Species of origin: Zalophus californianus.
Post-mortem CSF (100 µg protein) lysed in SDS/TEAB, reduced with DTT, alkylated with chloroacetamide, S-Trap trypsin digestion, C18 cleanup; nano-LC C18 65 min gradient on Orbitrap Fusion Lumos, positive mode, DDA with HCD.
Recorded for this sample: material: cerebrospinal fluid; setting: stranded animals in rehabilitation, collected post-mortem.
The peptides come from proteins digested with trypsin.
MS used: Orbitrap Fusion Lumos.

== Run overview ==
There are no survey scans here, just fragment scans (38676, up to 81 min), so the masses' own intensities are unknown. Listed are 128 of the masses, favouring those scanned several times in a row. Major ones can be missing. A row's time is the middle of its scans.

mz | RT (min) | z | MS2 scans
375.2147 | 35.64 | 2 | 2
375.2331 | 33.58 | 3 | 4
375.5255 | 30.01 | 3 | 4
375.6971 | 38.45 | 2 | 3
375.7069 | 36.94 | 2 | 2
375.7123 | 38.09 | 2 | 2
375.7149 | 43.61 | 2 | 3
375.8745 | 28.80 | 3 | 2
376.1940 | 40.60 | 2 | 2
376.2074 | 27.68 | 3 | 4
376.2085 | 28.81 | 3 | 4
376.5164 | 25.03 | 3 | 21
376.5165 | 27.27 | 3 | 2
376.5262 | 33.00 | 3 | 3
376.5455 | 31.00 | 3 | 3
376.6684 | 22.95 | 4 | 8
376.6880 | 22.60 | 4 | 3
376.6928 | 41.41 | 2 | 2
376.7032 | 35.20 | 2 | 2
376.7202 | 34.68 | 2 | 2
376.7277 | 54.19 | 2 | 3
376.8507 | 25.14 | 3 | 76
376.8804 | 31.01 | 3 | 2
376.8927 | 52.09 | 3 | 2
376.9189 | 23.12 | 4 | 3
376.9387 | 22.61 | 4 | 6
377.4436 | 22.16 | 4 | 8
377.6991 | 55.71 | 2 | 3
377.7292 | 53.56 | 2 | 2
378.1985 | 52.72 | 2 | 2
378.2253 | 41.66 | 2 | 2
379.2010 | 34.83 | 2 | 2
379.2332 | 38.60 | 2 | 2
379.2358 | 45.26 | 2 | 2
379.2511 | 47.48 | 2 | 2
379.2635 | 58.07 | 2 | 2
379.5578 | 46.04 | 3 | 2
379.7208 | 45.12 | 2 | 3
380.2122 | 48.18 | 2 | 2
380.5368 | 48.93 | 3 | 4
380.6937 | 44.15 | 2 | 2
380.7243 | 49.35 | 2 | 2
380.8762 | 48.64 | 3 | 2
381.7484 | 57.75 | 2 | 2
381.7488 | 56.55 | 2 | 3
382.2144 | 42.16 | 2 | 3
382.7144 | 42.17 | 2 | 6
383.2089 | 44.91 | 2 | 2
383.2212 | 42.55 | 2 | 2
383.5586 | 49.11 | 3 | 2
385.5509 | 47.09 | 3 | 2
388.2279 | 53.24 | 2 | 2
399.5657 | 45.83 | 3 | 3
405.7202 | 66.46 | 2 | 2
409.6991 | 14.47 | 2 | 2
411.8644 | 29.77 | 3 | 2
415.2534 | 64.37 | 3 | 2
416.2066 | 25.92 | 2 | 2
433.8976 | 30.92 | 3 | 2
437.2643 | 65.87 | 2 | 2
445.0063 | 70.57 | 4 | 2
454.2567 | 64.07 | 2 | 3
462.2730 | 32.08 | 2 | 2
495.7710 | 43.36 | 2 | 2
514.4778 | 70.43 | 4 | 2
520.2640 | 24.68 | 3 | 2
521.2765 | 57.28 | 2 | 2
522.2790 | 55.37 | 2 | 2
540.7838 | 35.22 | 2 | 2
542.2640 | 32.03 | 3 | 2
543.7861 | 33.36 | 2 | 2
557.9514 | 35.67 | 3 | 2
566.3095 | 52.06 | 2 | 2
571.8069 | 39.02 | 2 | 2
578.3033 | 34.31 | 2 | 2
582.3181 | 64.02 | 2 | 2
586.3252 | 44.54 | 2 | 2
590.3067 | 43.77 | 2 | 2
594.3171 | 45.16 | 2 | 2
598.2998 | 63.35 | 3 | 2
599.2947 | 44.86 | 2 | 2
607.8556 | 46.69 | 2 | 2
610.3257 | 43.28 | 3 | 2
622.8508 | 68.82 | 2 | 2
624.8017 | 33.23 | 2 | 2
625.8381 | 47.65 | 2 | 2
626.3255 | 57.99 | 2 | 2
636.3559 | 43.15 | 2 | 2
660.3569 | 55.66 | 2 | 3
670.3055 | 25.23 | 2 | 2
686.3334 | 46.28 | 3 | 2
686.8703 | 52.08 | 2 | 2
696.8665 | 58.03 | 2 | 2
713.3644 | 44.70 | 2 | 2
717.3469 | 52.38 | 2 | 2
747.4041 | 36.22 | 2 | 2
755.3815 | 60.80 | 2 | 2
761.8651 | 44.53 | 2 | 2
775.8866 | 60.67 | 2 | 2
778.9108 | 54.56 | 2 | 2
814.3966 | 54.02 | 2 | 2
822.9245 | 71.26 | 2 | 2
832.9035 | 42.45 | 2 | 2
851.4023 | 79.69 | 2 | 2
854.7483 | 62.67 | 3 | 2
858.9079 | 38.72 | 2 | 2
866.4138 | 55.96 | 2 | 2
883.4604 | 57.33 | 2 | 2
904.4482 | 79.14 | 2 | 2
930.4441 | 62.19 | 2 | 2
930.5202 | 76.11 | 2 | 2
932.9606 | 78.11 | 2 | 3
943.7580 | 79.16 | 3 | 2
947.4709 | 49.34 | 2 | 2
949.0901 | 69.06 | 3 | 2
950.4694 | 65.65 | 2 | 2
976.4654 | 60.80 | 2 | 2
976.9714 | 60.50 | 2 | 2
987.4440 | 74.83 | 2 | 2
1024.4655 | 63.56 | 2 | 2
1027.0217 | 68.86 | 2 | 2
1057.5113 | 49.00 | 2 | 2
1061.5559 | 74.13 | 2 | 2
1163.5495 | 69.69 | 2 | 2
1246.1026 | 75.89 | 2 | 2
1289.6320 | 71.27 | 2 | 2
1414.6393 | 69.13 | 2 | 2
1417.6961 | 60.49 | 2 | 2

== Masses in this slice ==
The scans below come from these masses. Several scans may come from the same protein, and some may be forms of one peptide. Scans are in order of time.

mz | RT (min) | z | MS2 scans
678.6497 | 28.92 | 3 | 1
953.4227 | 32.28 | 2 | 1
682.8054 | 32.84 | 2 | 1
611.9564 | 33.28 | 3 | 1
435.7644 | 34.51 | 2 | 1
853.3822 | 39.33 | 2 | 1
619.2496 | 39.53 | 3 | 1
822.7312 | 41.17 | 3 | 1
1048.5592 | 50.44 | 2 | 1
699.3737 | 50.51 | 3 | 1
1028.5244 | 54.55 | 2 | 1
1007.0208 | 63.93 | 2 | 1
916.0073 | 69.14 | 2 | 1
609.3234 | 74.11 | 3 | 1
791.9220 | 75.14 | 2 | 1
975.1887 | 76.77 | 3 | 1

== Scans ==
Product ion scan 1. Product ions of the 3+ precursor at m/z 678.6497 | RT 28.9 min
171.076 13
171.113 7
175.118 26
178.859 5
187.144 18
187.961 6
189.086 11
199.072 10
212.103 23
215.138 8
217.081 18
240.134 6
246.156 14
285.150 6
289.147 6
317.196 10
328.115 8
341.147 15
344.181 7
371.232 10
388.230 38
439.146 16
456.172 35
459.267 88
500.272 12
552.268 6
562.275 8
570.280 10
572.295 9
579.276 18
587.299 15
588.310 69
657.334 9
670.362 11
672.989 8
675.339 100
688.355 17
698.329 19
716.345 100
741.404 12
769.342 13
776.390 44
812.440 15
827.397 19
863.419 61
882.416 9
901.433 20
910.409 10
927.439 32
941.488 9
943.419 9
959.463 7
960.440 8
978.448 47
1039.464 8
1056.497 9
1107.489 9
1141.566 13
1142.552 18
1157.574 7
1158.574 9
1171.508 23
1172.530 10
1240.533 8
Candidate: KIEESEPNEDSTSEAAAAR - very strong
Source protein: Oxidation resistance protein 1 (OXR1, A0A6J2BN16)
Assignments:
175.12 → y1
246.16 → y2
317.20 → y3
388.23 → y4
459.27 → y5
588.31 → y6
675.34 → y7
776.39 → y8
863.42 → y9
978.45 → y10
1107.49 → y11
371.23 → b3
500.27 → b4
587.30 → b5
716.35 → b6
927.44 → b8
1171.51 → b10
657.33 → y7-H2O
960.44 → y10-H2O
570.28 → b5-NH3
285.15 → b5-H2O^2
698.33 → b6-H2O
910.41 → b8-NH3
1039.46 → b9-NH3
1240.53 → b11-H2O
688.36 → a6
171.08 → internal-ST-H2O
189.09 → internal-ST
199.07 → internal-ES-H2O
212.10 → internal-PN
217.08 → internal-ES
341.15 → internal-EPN
456.17 → internal-PNED

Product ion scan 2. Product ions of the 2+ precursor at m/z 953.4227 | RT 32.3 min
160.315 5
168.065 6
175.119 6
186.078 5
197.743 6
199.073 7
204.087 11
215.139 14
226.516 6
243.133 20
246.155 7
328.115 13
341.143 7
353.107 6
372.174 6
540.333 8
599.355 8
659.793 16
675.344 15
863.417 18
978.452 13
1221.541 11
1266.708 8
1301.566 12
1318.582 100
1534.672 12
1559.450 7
Compared with scan 1, the neutral mass is about 128.10 Da lighter. The peaks in common include that scan's y1, y2, y7, y9 and y10. Moved by the same mass: that scan's b3 to 243.13 (b2 here), b4 to 372.17 (b3 here).
Candidate: IEESEPNEDSTSEAAAAR - very strong
Source protein: Oxidation resistance protein 1 (OXR1, A0A6J2BN16)
Assignments:
175.12 → y1
246.16 → y2
675.34 → y7
863.42 → y9
978.45 → y10
1221.54 → y12
1318.58 → y13
659.79 → y13^2
1534.67 → y15
243.13 → b2
372.17 → b3
1301.57 → y13-NH3
215.14 → a2
341.14 → internal-EPN

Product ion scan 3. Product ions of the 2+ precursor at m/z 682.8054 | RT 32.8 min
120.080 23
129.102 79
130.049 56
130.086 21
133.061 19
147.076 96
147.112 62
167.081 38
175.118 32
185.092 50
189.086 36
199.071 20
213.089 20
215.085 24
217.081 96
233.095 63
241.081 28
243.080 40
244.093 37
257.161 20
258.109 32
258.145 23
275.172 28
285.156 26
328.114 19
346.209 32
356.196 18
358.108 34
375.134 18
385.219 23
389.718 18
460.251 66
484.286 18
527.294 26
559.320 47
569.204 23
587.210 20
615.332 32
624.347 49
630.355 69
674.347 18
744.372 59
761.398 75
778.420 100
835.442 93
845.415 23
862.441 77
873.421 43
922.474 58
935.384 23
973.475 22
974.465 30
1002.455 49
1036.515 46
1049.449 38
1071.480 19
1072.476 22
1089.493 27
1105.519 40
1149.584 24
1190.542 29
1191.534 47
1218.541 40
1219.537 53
Candidate: RVEVMEEESEQ - very strong
Source protein: Ubiquitin carboxyl-terminal hydrolase (USP14, A0A6J2BJC5)
Assignments:
147.08 → y1
385.22 → b3
484.29 → b4
615.33 → b5
744.37 → b6
873.42 → b7
1002.46 → b8
1089.49 → b9
1218.54 → b10
130.05 → y1-NH3
258.11 → y2-H2O
1071.48 → b9-H2O
1072.48 → b9-NH3
845.42 → a7
974.47 → a8
1190.54 → a10
1219.54 → b10 iso1
Apparently also in the isolation window: EMDQTMAVNAQK, 2+, precursor 683.31. Ions: y1 147.11, y2 275.17, y3 346.21, y4 460.25, y5 559.32, y6 630.36, y7 761.40, y8 862.44

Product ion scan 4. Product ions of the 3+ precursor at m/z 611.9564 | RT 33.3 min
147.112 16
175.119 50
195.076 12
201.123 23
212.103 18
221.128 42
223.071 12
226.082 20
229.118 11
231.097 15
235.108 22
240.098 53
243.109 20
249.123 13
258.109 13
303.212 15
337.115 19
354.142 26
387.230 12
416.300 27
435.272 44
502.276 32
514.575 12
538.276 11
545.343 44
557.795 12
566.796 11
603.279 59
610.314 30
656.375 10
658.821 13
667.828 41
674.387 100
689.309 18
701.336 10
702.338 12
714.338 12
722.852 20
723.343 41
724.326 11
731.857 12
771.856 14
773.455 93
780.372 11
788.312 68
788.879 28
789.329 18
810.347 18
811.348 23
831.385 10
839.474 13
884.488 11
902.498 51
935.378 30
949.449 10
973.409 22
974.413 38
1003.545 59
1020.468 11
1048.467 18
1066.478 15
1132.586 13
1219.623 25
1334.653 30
Candidate: EQNQDSETEVEELRK - very strong
Source protein: Oxidation resistance protein 1 (OXR1, A0A6J2BN16)
Assignments:
147.11 → y1
303.21 → y2
416.30 → y3
545.34 → y4
674.39 → y5
773.46 → y6
387.23 → y6^2
902.50 → y7
1003.55 → y8
502.28 → y8^2
1132.59 → y9
566.80 → y9^2
1219.62 → y10
610.31 → y10^2
1334.65 → y11
667.83 → y11^2
731.86 → y12^2
788.88 → y13^2
258.11 → b2
656.38 → y5-H2O
884.49 → y7-H2O
557.80 → y9-H2O^2
658.82 → y11-H2O^2
722.85 → y12-H2O^2
723.34 → y12-NH3^2
780.37 → y13-NH3^2
240.10 → b2-H2O
354.14 → b3-H2O
201.12 → internal-EV-CO
229.12 → internal-EV
231.10 → internal-ET
243.11 → internal-QN

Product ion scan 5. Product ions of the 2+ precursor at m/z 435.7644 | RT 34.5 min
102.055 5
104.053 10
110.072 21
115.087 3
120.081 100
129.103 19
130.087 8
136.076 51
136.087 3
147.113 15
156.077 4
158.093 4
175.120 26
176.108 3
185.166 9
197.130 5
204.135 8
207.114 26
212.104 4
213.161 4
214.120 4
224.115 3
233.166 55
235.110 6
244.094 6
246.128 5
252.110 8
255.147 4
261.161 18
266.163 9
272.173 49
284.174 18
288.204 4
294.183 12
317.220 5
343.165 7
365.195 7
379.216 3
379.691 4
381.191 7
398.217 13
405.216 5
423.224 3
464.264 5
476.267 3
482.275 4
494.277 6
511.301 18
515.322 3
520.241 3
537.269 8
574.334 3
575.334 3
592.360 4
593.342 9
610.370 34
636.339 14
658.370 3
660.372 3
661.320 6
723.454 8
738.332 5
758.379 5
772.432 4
Candidate: FLVLNHK - very strong
Source protein: Prostaglandin reductase 2 (PTGR2, A0A6J2B626)
Assignments:
147.11 → y1
284.17 → y2
398.22 → y3
511.30 → y4
610.37 → y5
723.45 → y6
261.16 → b2
129.10 → y1-H2O
130.09 → y1-NH3
266.16 → y2-H2O
381.19 → y3-NH3
494.28 → y4-NH3
593.34 → y5-NH3
233.17 → a2
185.17 → internal-LV-CO
213.16 → internal-LV
224.12 → internal-NH-CO
252.11 → internal-NH
365.20 → internal-LNH
464.26 → internal-VLNH
110.07 → H immonium
120.08 → F immonium

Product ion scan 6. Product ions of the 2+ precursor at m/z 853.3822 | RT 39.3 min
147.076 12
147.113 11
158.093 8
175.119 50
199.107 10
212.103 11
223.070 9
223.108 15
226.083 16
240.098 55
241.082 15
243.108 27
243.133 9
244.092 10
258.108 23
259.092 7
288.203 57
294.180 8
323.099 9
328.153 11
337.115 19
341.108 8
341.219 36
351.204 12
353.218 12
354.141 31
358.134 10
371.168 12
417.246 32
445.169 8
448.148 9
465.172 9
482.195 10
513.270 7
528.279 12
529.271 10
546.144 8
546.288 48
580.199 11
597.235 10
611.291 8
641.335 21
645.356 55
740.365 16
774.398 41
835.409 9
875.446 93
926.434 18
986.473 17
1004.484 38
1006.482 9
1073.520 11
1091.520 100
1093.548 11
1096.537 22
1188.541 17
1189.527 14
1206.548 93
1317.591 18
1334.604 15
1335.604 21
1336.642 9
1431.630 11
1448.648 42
Against scan 4, the neutral mass is about 128.10 Da lighter. The peaks in common include scan 4's b2. Moved by the same mass: scan 4's y2 to 175.12 (y1 here), y3 to 288.20 (y2 here), y4 to 417.25 (y3 here), y5 to 546.29 (y4 here), y6 to 645.36 (y5 here).
Candidate: EQNQDSETEVEELR - very strong
Source protein: Oxidation resistance protein 1 (OXR1, A0A6J2BN16)
Assignments:
175.12 → y1
288.20 → y2
417.25 → y3
546.29 → y4
645.36 → y5
774.40 → y6
875.45 → y7
1004.48 → y8
1091.52 → y9
1206.55 → y10
1334.60 → y11
1448.65 → y12
258.11 → b2
158.09 → y1-NH3
528.28 → y4-H2O
986.47 → y8-H2O
1188.54 → y10-H2O
1189.53 → y10-NH3
1431.63 → y12-NH3
240.10 → b2-H2O
241.08 → b2-NH3
354.14 → b3-H2O
482.20 → b4-H2O
243.11 → internal-QN
243.13 → internal-EL
244.09 → internal-QD
259.09 → internal-EE
358.13 → internal-NQD
371.17 → internal-QNQ
445.17 → internal-NQDS
1335.60 → y11 iso1

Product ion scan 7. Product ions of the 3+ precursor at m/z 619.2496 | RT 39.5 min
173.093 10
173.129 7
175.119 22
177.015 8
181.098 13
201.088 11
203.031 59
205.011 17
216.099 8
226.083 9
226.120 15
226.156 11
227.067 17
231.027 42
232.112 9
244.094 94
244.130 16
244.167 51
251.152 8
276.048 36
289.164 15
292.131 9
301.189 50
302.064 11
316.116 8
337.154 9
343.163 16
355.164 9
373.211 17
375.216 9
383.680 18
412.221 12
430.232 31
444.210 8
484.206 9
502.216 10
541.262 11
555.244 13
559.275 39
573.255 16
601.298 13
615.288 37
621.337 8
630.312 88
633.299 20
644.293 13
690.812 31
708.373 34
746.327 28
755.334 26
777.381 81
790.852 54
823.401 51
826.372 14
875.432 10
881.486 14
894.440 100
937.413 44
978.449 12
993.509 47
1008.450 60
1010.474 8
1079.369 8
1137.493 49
Candidate: no reliable match

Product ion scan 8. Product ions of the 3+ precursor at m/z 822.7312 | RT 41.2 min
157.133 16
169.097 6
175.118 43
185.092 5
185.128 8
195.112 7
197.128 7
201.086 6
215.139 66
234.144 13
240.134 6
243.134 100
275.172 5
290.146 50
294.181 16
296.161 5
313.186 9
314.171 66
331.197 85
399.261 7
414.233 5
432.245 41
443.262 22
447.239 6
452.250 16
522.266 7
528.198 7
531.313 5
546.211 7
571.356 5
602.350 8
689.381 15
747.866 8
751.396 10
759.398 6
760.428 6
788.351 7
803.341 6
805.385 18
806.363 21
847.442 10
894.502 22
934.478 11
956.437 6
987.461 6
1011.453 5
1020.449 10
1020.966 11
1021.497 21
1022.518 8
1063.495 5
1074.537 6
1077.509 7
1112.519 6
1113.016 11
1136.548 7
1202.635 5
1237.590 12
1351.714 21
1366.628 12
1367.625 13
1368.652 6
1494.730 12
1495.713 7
Candidate: LEAIEDDSVKETDSSSASAVTPSK - very strong
Source protein: Ubiquitin carboxyl-terminal hydrolase (USP14, A0A6J2BJC5)
Assignments:
234.14 → y2
331.20 → y3
432.25 → y4
531.31 → y5
602.35 → y6
689.38 → y7
847.44 → y9
934.48 → y10
1136.55 → y12
1237.59 → y13
1366.63 → y14
1494.73 → y15
747.87 → y15^2
1112.52 → y22^2
243.13 → b2
314.17 → b3
313.19 → y3-H2O
414.23 → y4-H2O
1011.45 → y20-H2O^2
296.16 → b3-H2O
215.14 → a2
157.13 → internal-AI-CO
185.09 → internal-PS
185.13 → internal-AI
201.09 → internal-EA
1113.02 → y22^2 iso1
1367.63 → y14 iso1

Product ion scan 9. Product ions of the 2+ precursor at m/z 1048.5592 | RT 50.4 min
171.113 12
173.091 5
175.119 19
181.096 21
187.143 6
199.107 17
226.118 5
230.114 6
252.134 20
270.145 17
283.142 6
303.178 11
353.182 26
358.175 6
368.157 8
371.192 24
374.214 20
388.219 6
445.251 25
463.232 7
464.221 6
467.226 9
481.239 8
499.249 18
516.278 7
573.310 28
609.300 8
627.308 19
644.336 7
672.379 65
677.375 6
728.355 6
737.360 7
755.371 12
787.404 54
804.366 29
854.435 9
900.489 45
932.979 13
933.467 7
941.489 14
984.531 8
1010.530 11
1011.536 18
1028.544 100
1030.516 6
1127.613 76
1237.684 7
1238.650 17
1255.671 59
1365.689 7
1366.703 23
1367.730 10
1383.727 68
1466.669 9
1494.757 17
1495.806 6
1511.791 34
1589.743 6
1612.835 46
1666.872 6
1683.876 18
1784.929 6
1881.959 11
Candidate: ITPTATQQQVQLDVQAAQR - very strong
Source protein: Toll-interacting protein (LOC113914759, A0A6J2BVK0)
Assignments:
175.12 → y1
303.18 → y2
374.21 → y3
445.25 → y4
573.31 → y5
672.38 → y6
787.40 → y7
900.49 → y8
1028.54 → y9
1127.61 → y10
1255.67 → y11
1383.73 → y12
1511.79 → y13
1612.84 → y14
1683.88 → y15
1784.93 → y16
1881.96 → y17
941.49 → y17^2
1010.53 → y9-H2O
1238.65 → y11-NH3
1366.70 → y12-NH3
1494.76 → y13-NH3
932.98 → y17-NH3^2
187.14 → a2
171.11 → internal-TP-CO
173.09 → internal-TA
181.10 → internal-TP-H2O
199.11 → internal-TP
230.11 → internal-TQ
252.13 → internal-PTA-H2O
270.15 → internal-PTA
358.18 → internal-TQQ
371.19 → internal-TPTA
499.25 → internal-PTATQ
627.31 → internal-PTATQQ

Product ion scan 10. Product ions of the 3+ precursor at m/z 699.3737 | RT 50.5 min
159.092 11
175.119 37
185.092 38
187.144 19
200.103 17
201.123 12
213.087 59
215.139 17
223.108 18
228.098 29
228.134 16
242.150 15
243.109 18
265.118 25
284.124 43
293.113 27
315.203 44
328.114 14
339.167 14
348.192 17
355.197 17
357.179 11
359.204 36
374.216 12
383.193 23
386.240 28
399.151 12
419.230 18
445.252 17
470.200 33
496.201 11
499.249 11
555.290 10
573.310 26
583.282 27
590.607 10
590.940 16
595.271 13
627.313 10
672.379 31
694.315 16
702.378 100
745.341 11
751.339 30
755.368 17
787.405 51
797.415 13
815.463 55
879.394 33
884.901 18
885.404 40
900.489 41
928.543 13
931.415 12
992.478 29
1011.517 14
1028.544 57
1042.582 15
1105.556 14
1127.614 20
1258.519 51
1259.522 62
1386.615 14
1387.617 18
Same neutral mass as scan 9, at another charge and at about the same time. The peaks in common include scan 9's y3, y4, y5, y6, y7, y8, y9 and y10.
Candidate: ITPTATQQQVQLDVQAAQR - very strong
Source protein: Toll-interacting protein (LOC113914759, A0A6J2BVK0)
Assignments:
175.12 → y1
374.22 → y3
445.25 → y4
573.31 → y5
672.38 → y6
787.41 → y7
900.49 → y8
1028.54 → y9
1127.61 → y10
215.14 → b2
1011.52 → y9-NH3
187.14 → a2
357.18 → internal-QLD
499.25 → internal-PTATQ
627.31 → internal-PTATQQ
Apparently also in the isolation window: IPDPDAVKPDDWDEDAPAK, 3+, precursor 698.66. Ions: y3 315.20, y4 386.24, y7 745.34, y8 931.42, y11 1258.52, y12 1386.62

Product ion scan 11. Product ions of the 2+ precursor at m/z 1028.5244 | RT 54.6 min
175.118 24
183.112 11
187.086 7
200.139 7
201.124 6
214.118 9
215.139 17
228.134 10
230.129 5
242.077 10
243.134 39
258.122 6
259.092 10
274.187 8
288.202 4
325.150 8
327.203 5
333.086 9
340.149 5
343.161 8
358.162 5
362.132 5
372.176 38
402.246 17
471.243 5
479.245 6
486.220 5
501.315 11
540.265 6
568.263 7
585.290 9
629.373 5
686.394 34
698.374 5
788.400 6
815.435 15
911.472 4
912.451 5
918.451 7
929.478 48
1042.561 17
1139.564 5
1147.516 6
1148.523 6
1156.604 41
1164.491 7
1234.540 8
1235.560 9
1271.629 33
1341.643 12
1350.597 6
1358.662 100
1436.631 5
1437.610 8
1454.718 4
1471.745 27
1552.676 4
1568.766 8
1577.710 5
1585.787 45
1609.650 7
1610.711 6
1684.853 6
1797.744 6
Candidate: IEEVNLSDNINEGQVQVR - very strong
Source protein: Prostaglandin reductase 2 (PTGR2, A0A6J2B626)
Assignments:
175.12 → y1
274.19 → y2
402.25 → y3
501.32 → y4
629.37 → y5
686.39 → y6
815.44 → y7
929.48 → y8
1042.56 → y9
1156.60 → y10
1271.63 → y11
1358.66 → y12
1471.75 → y13
1585.79 → y14
1684.85 → y15
243.13 → b2
372.18 → b3
471.24 → b4
585.29 → b5
698.37 → b6
911.47 → y8-H2O
912.45 → y8-NH3
1341.64 → y12-NH3
1454.72 → y13-NH3
1568.77 → y14-NH3
568.26 → b5-NH3
215.14 → a2
183.11 → internal-LS-H2O
200.14 → internal-NL-CO
201.12 → internal-LS
214.12 → internal-VN
228.13 → internal-NL
259.09 → internal-EE
325.15 → internal-EVN-H2O
327.20 → internal-VNL
340.15 → internal-EEV-H2O
343.16 → internal-EVN
358.16 → internal-EEV

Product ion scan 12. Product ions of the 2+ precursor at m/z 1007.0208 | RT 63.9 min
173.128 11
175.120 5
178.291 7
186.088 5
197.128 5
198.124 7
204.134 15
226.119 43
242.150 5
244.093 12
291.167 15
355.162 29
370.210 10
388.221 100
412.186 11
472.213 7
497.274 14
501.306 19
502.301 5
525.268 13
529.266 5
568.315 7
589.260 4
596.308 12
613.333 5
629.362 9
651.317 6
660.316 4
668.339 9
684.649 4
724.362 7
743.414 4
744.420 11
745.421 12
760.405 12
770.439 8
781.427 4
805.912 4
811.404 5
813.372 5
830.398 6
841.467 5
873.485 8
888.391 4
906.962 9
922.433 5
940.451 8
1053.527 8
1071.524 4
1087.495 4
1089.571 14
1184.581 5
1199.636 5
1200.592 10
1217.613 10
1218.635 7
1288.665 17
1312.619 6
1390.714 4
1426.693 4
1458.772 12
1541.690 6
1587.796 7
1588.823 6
Candidate: SIPQEGLAQSELMQLPSGK - very strong
Source protein: Phenylalanine--tRNA ligase alpha subunit (FARSA, A0A6J2CJD5)
Assignments:
204.13 → y2
291.17 → y3
388.22 → y4
501.31 → y5
629.36 → y6
760.41 → y7
873.49 → y8
1089.57 → y10
1217.61 → y11
1288.67 → y12
1458.77 → y14
1587.80 → y15
906.96 → y17^2
370.21 → y4-H2O
1200.59 → y11-NH3
173.13 → a2
198.12 → internal-PQ-CO
226.12 → internal-PQ
242.15 → internal-QL
355.16 → internal-PQE
412.19 → internal-PQEG
525.27 → internal-PQEGL
596.31 → internal-PQEGLA

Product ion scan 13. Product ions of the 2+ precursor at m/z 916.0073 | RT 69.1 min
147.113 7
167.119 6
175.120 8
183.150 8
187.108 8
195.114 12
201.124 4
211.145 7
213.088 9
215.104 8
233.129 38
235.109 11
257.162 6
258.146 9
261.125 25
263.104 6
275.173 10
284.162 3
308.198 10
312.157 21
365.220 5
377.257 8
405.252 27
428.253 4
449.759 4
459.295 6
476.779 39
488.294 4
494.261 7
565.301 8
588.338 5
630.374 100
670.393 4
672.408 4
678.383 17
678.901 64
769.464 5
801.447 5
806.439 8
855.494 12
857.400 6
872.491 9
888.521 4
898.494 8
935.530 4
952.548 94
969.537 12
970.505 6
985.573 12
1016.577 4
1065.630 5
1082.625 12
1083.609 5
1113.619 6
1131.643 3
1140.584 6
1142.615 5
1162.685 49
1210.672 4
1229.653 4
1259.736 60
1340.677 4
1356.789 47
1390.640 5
Candidate: DVPYPPPLPPAVEAIQK - very strong
Source protein: Prostaglandin reductase 2 (PTGR2, A0A6J2B626)
Assignments:
147.11 → y1
275.17 → y2
459.30 → y4
588.34 → y5
855.49 → y8
428.25 → y8^2
952.55 → y9
476.78 → y9^2
1065.63 → y10
1162.69 → y11
1259.74 → y12
630.37 → y12^2
1356.79 → y13
678.90 → y13^2
215.10 → b2
312.16 → b3
257.16 → y2-H2O
258.15 → y2-NH3
935.53 → y9-NH3
670.39 → y13-NH3^2
187.11 → a2
284.16 → a3
167.12 → internal-PP-CO
183.15 → internal-PL-CO
195.11 → internal-PP
211.15 → internal-PL
233.13 → internal-PY-CO
261.13 → internal-PY
308.20 → internal-PPL
365.22 → internal-PPAV
405.25 → internal-PPPL
494.26 → internal-PPAVE
565.30 → internal-PPAVEA

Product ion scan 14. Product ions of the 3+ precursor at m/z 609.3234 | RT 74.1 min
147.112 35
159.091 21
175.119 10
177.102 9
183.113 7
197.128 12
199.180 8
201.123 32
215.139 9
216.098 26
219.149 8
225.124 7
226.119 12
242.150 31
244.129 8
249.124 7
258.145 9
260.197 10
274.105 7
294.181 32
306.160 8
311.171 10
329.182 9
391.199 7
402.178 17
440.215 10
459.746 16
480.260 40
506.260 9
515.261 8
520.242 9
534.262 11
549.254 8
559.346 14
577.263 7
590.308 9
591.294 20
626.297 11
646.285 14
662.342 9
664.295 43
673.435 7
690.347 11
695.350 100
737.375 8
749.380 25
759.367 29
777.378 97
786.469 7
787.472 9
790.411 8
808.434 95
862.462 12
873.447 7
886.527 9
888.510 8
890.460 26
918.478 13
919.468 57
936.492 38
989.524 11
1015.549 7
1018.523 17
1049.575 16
Candidate: DKFESGILQLSQWFK - very strong
Source protein: Prostaglandin reductase 2 (PTGR2, A0A6J2B626)
Assignments:
147.11 → y1
294.18 → y2
480.26 → y3
695.35 → y5
808.43 → y6
936.49 → y7
1049.58 → y8
244.13 → b2
391.20 → b3
520.24 → b4
664.30 → b6
777.38 → b7
890.46 → b8
1018.52 → b9
590.31 → y4-H2O
591.29 → y4-NH3
918.48 → y7-H2O
919.47 → y7-NH3
459.75 → y7-H2O^2
226.12 → b2-H2O
646.29 → b6-H2O
759.37 → b7-H2O
749.38 → a7
862.46 → a8
183.11 → internal-LS-H2O
201.12 → internal-LS
216.10 → internal-SQ
242.15 → internal-LQ
258.15 → internal-SGI
274.11 → internal-ESG
311.17 → internal-QLS-H2O
329.18 → internal-QLS
402.18 → internal-SQW
515.26 → internal-LSQW
159.09 → W immonium

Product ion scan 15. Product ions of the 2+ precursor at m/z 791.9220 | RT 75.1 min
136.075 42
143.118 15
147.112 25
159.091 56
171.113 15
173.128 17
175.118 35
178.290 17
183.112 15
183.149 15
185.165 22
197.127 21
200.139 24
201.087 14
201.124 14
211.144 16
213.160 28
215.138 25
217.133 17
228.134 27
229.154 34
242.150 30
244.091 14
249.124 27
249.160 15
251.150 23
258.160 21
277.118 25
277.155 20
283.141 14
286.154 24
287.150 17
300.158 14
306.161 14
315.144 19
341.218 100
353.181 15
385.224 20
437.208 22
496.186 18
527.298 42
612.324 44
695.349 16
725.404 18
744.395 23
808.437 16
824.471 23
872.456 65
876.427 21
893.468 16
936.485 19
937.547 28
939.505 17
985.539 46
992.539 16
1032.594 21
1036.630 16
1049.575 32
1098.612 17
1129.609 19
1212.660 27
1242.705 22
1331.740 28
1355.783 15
Against scan 14, this peptide measures about 243.12 Da lighter. Shared peaks include that scan's y1, y5, y6, y7 and y8. Shifted by that mass: scan 14's b4 to 277.12 (b2 here).
Candidate: FESGILQLSQWFK - very strong
Source protein: Prostaglandin reductase 2 (PTGR2, A0A6J2B626)
Assignments:
147.11 → y1
695.35 → y5
808.44 → y6
936.49 → y7
1049.58 → y8
277.12 → b2
277.16 → y2-NH3
249.12 → a2
159.09 → W immonium

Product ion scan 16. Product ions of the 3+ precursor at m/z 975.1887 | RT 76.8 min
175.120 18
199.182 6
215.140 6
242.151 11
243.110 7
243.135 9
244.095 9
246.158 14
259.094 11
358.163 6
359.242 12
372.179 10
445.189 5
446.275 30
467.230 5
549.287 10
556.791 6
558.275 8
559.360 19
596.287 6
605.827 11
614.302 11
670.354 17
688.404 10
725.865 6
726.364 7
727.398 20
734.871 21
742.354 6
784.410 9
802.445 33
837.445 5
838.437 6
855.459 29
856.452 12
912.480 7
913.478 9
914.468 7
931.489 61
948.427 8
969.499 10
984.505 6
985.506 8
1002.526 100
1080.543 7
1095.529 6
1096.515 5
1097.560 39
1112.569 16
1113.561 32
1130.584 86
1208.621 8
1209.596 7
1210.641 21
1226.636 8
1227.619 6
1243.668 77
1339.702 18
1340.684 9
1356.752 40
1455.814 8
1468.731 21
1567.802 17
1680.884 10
Candidate: KLEDQLQGGQLEEVILQAENELSLAR - very strong
Source protein: NADH dehydrogenase [ubiquinone] 1 alpha subcomplex subunit 5 (LOC113923802, A0A6P9FGY8)
Assignments:
175.12 → y1
246.16 → y2
359.24 → y3
446.28 → y4
559.36 → y5
688.40 → y6
802.45 → y7
931.49 → y8
1002.53 → y9
1130.58 → y10
1243.67 → y11
1356.75 → y12
1455.81 → y13
727.40 → b6
855.46 → b7
912.48 → b8
969.50 → b9
1097.56 → b10
549.29 → b10^2
1210.64 → b11
605.83 → b11^2
1339.70 → b12
670.35 → b12^2
1468.73 → b13
734.87 → b13^2
1567.80 → b14
784.41 → b14^2
1680.88 → b15
913.48 → y8-H2O
914.47 → y8-NH3
984.51 → y9-H2O
985.51 → y9-NH3
1112.57 → y10-H2O
1113.56 → y10-NH3
556.79 → y10-H2O^2
1226.64 → y11-NH3
837.45 → b7-H2O
838.44 → b7-NH3
1080.54 → b10-NH3
725.87 → b13-H2O^2
726.36 → b13-NH3^2
215.14 → internal-LE-CO
242.15 → internal-QL
243.11 → internal-QGG
243.14 → internal-LE
244.10 → internal-DQ
259.09 → internal-EE
358.16 → internal-LED
372.18 → internal-LEE

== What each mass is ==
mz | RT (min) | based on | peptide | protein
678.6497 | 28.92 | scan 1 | KIEESEPNEDSTSEAAAAR | OXR1
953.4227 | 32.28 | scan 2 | IEESEPNEDSTSEAAAAR | OXR1
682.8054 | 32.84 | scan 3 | RVEVMEEESEQ | USP14
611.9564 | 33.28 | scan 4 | EQNQDSETEVEELRK | OXR1
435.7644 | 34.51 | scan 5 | FLVLNHK | PTGR2
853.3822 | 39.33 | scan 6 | EQNQDSETEVEELR | OXR1
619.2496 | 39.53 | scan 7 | unassigned | -
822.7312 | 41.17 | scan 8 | LEAIEDDSVKETDSSSASAVTPSK | USP14
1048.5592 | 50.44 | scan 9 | ITPTATQQQVQLDVQAAQR | Toll-interacting protein (A0A6J2BVK0)
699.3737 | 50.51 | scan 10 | ITPTATQQQVQLDVQAAQR | Toll-interacting protein (A0A6J2BVK0)
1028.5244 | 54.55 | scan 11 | IEEVNLSDNINEGQVQVR | PTGR2
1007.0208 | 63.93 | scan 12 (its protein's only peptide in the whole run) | SIPQEGLAQSELMQLPSGK | FARSA (rests on one peptide)
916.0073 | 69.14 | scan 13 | DVPYPPPLPPAVEAIQK | PTGR2
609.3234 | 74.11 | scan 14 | DKFESGILQLSQWFK | PTGR2
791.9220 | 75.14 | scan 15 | FESGILQLSQWFK | PTGR2
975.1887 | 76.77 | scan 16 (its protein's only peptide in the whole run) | KLEDQLQGGQLEEVILQAENELSLAR | NADH dehydrogenase [ubiquinone] 1 alpha subcomplex subunit 5 (A0A6P9FGY8) (rests on one peptide)

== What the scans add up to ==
- Scans 1, 2, 4 and 6: 4 peptides of Oxidation resistance protein 1 (OXR1, A0A6J2BN16). These scans cover residues 491-505 and 631-649 of its 873 residues.
- Scans 3 and 8: 2 peptides of Ubiquitin carboxyl-terminal hydrolase (USP14, A0A6J2BJC5). These scans cover residues 215-238 and 484-494 of its 494 residues.
- Scans 5, 11, 13, 14 and 15: 5 peptides of Prostaglandin reductase 2 (PTGR2, A0A6J2B626). These scans cover residues 25-42, 262-278 and 287-308 of its 351 residues.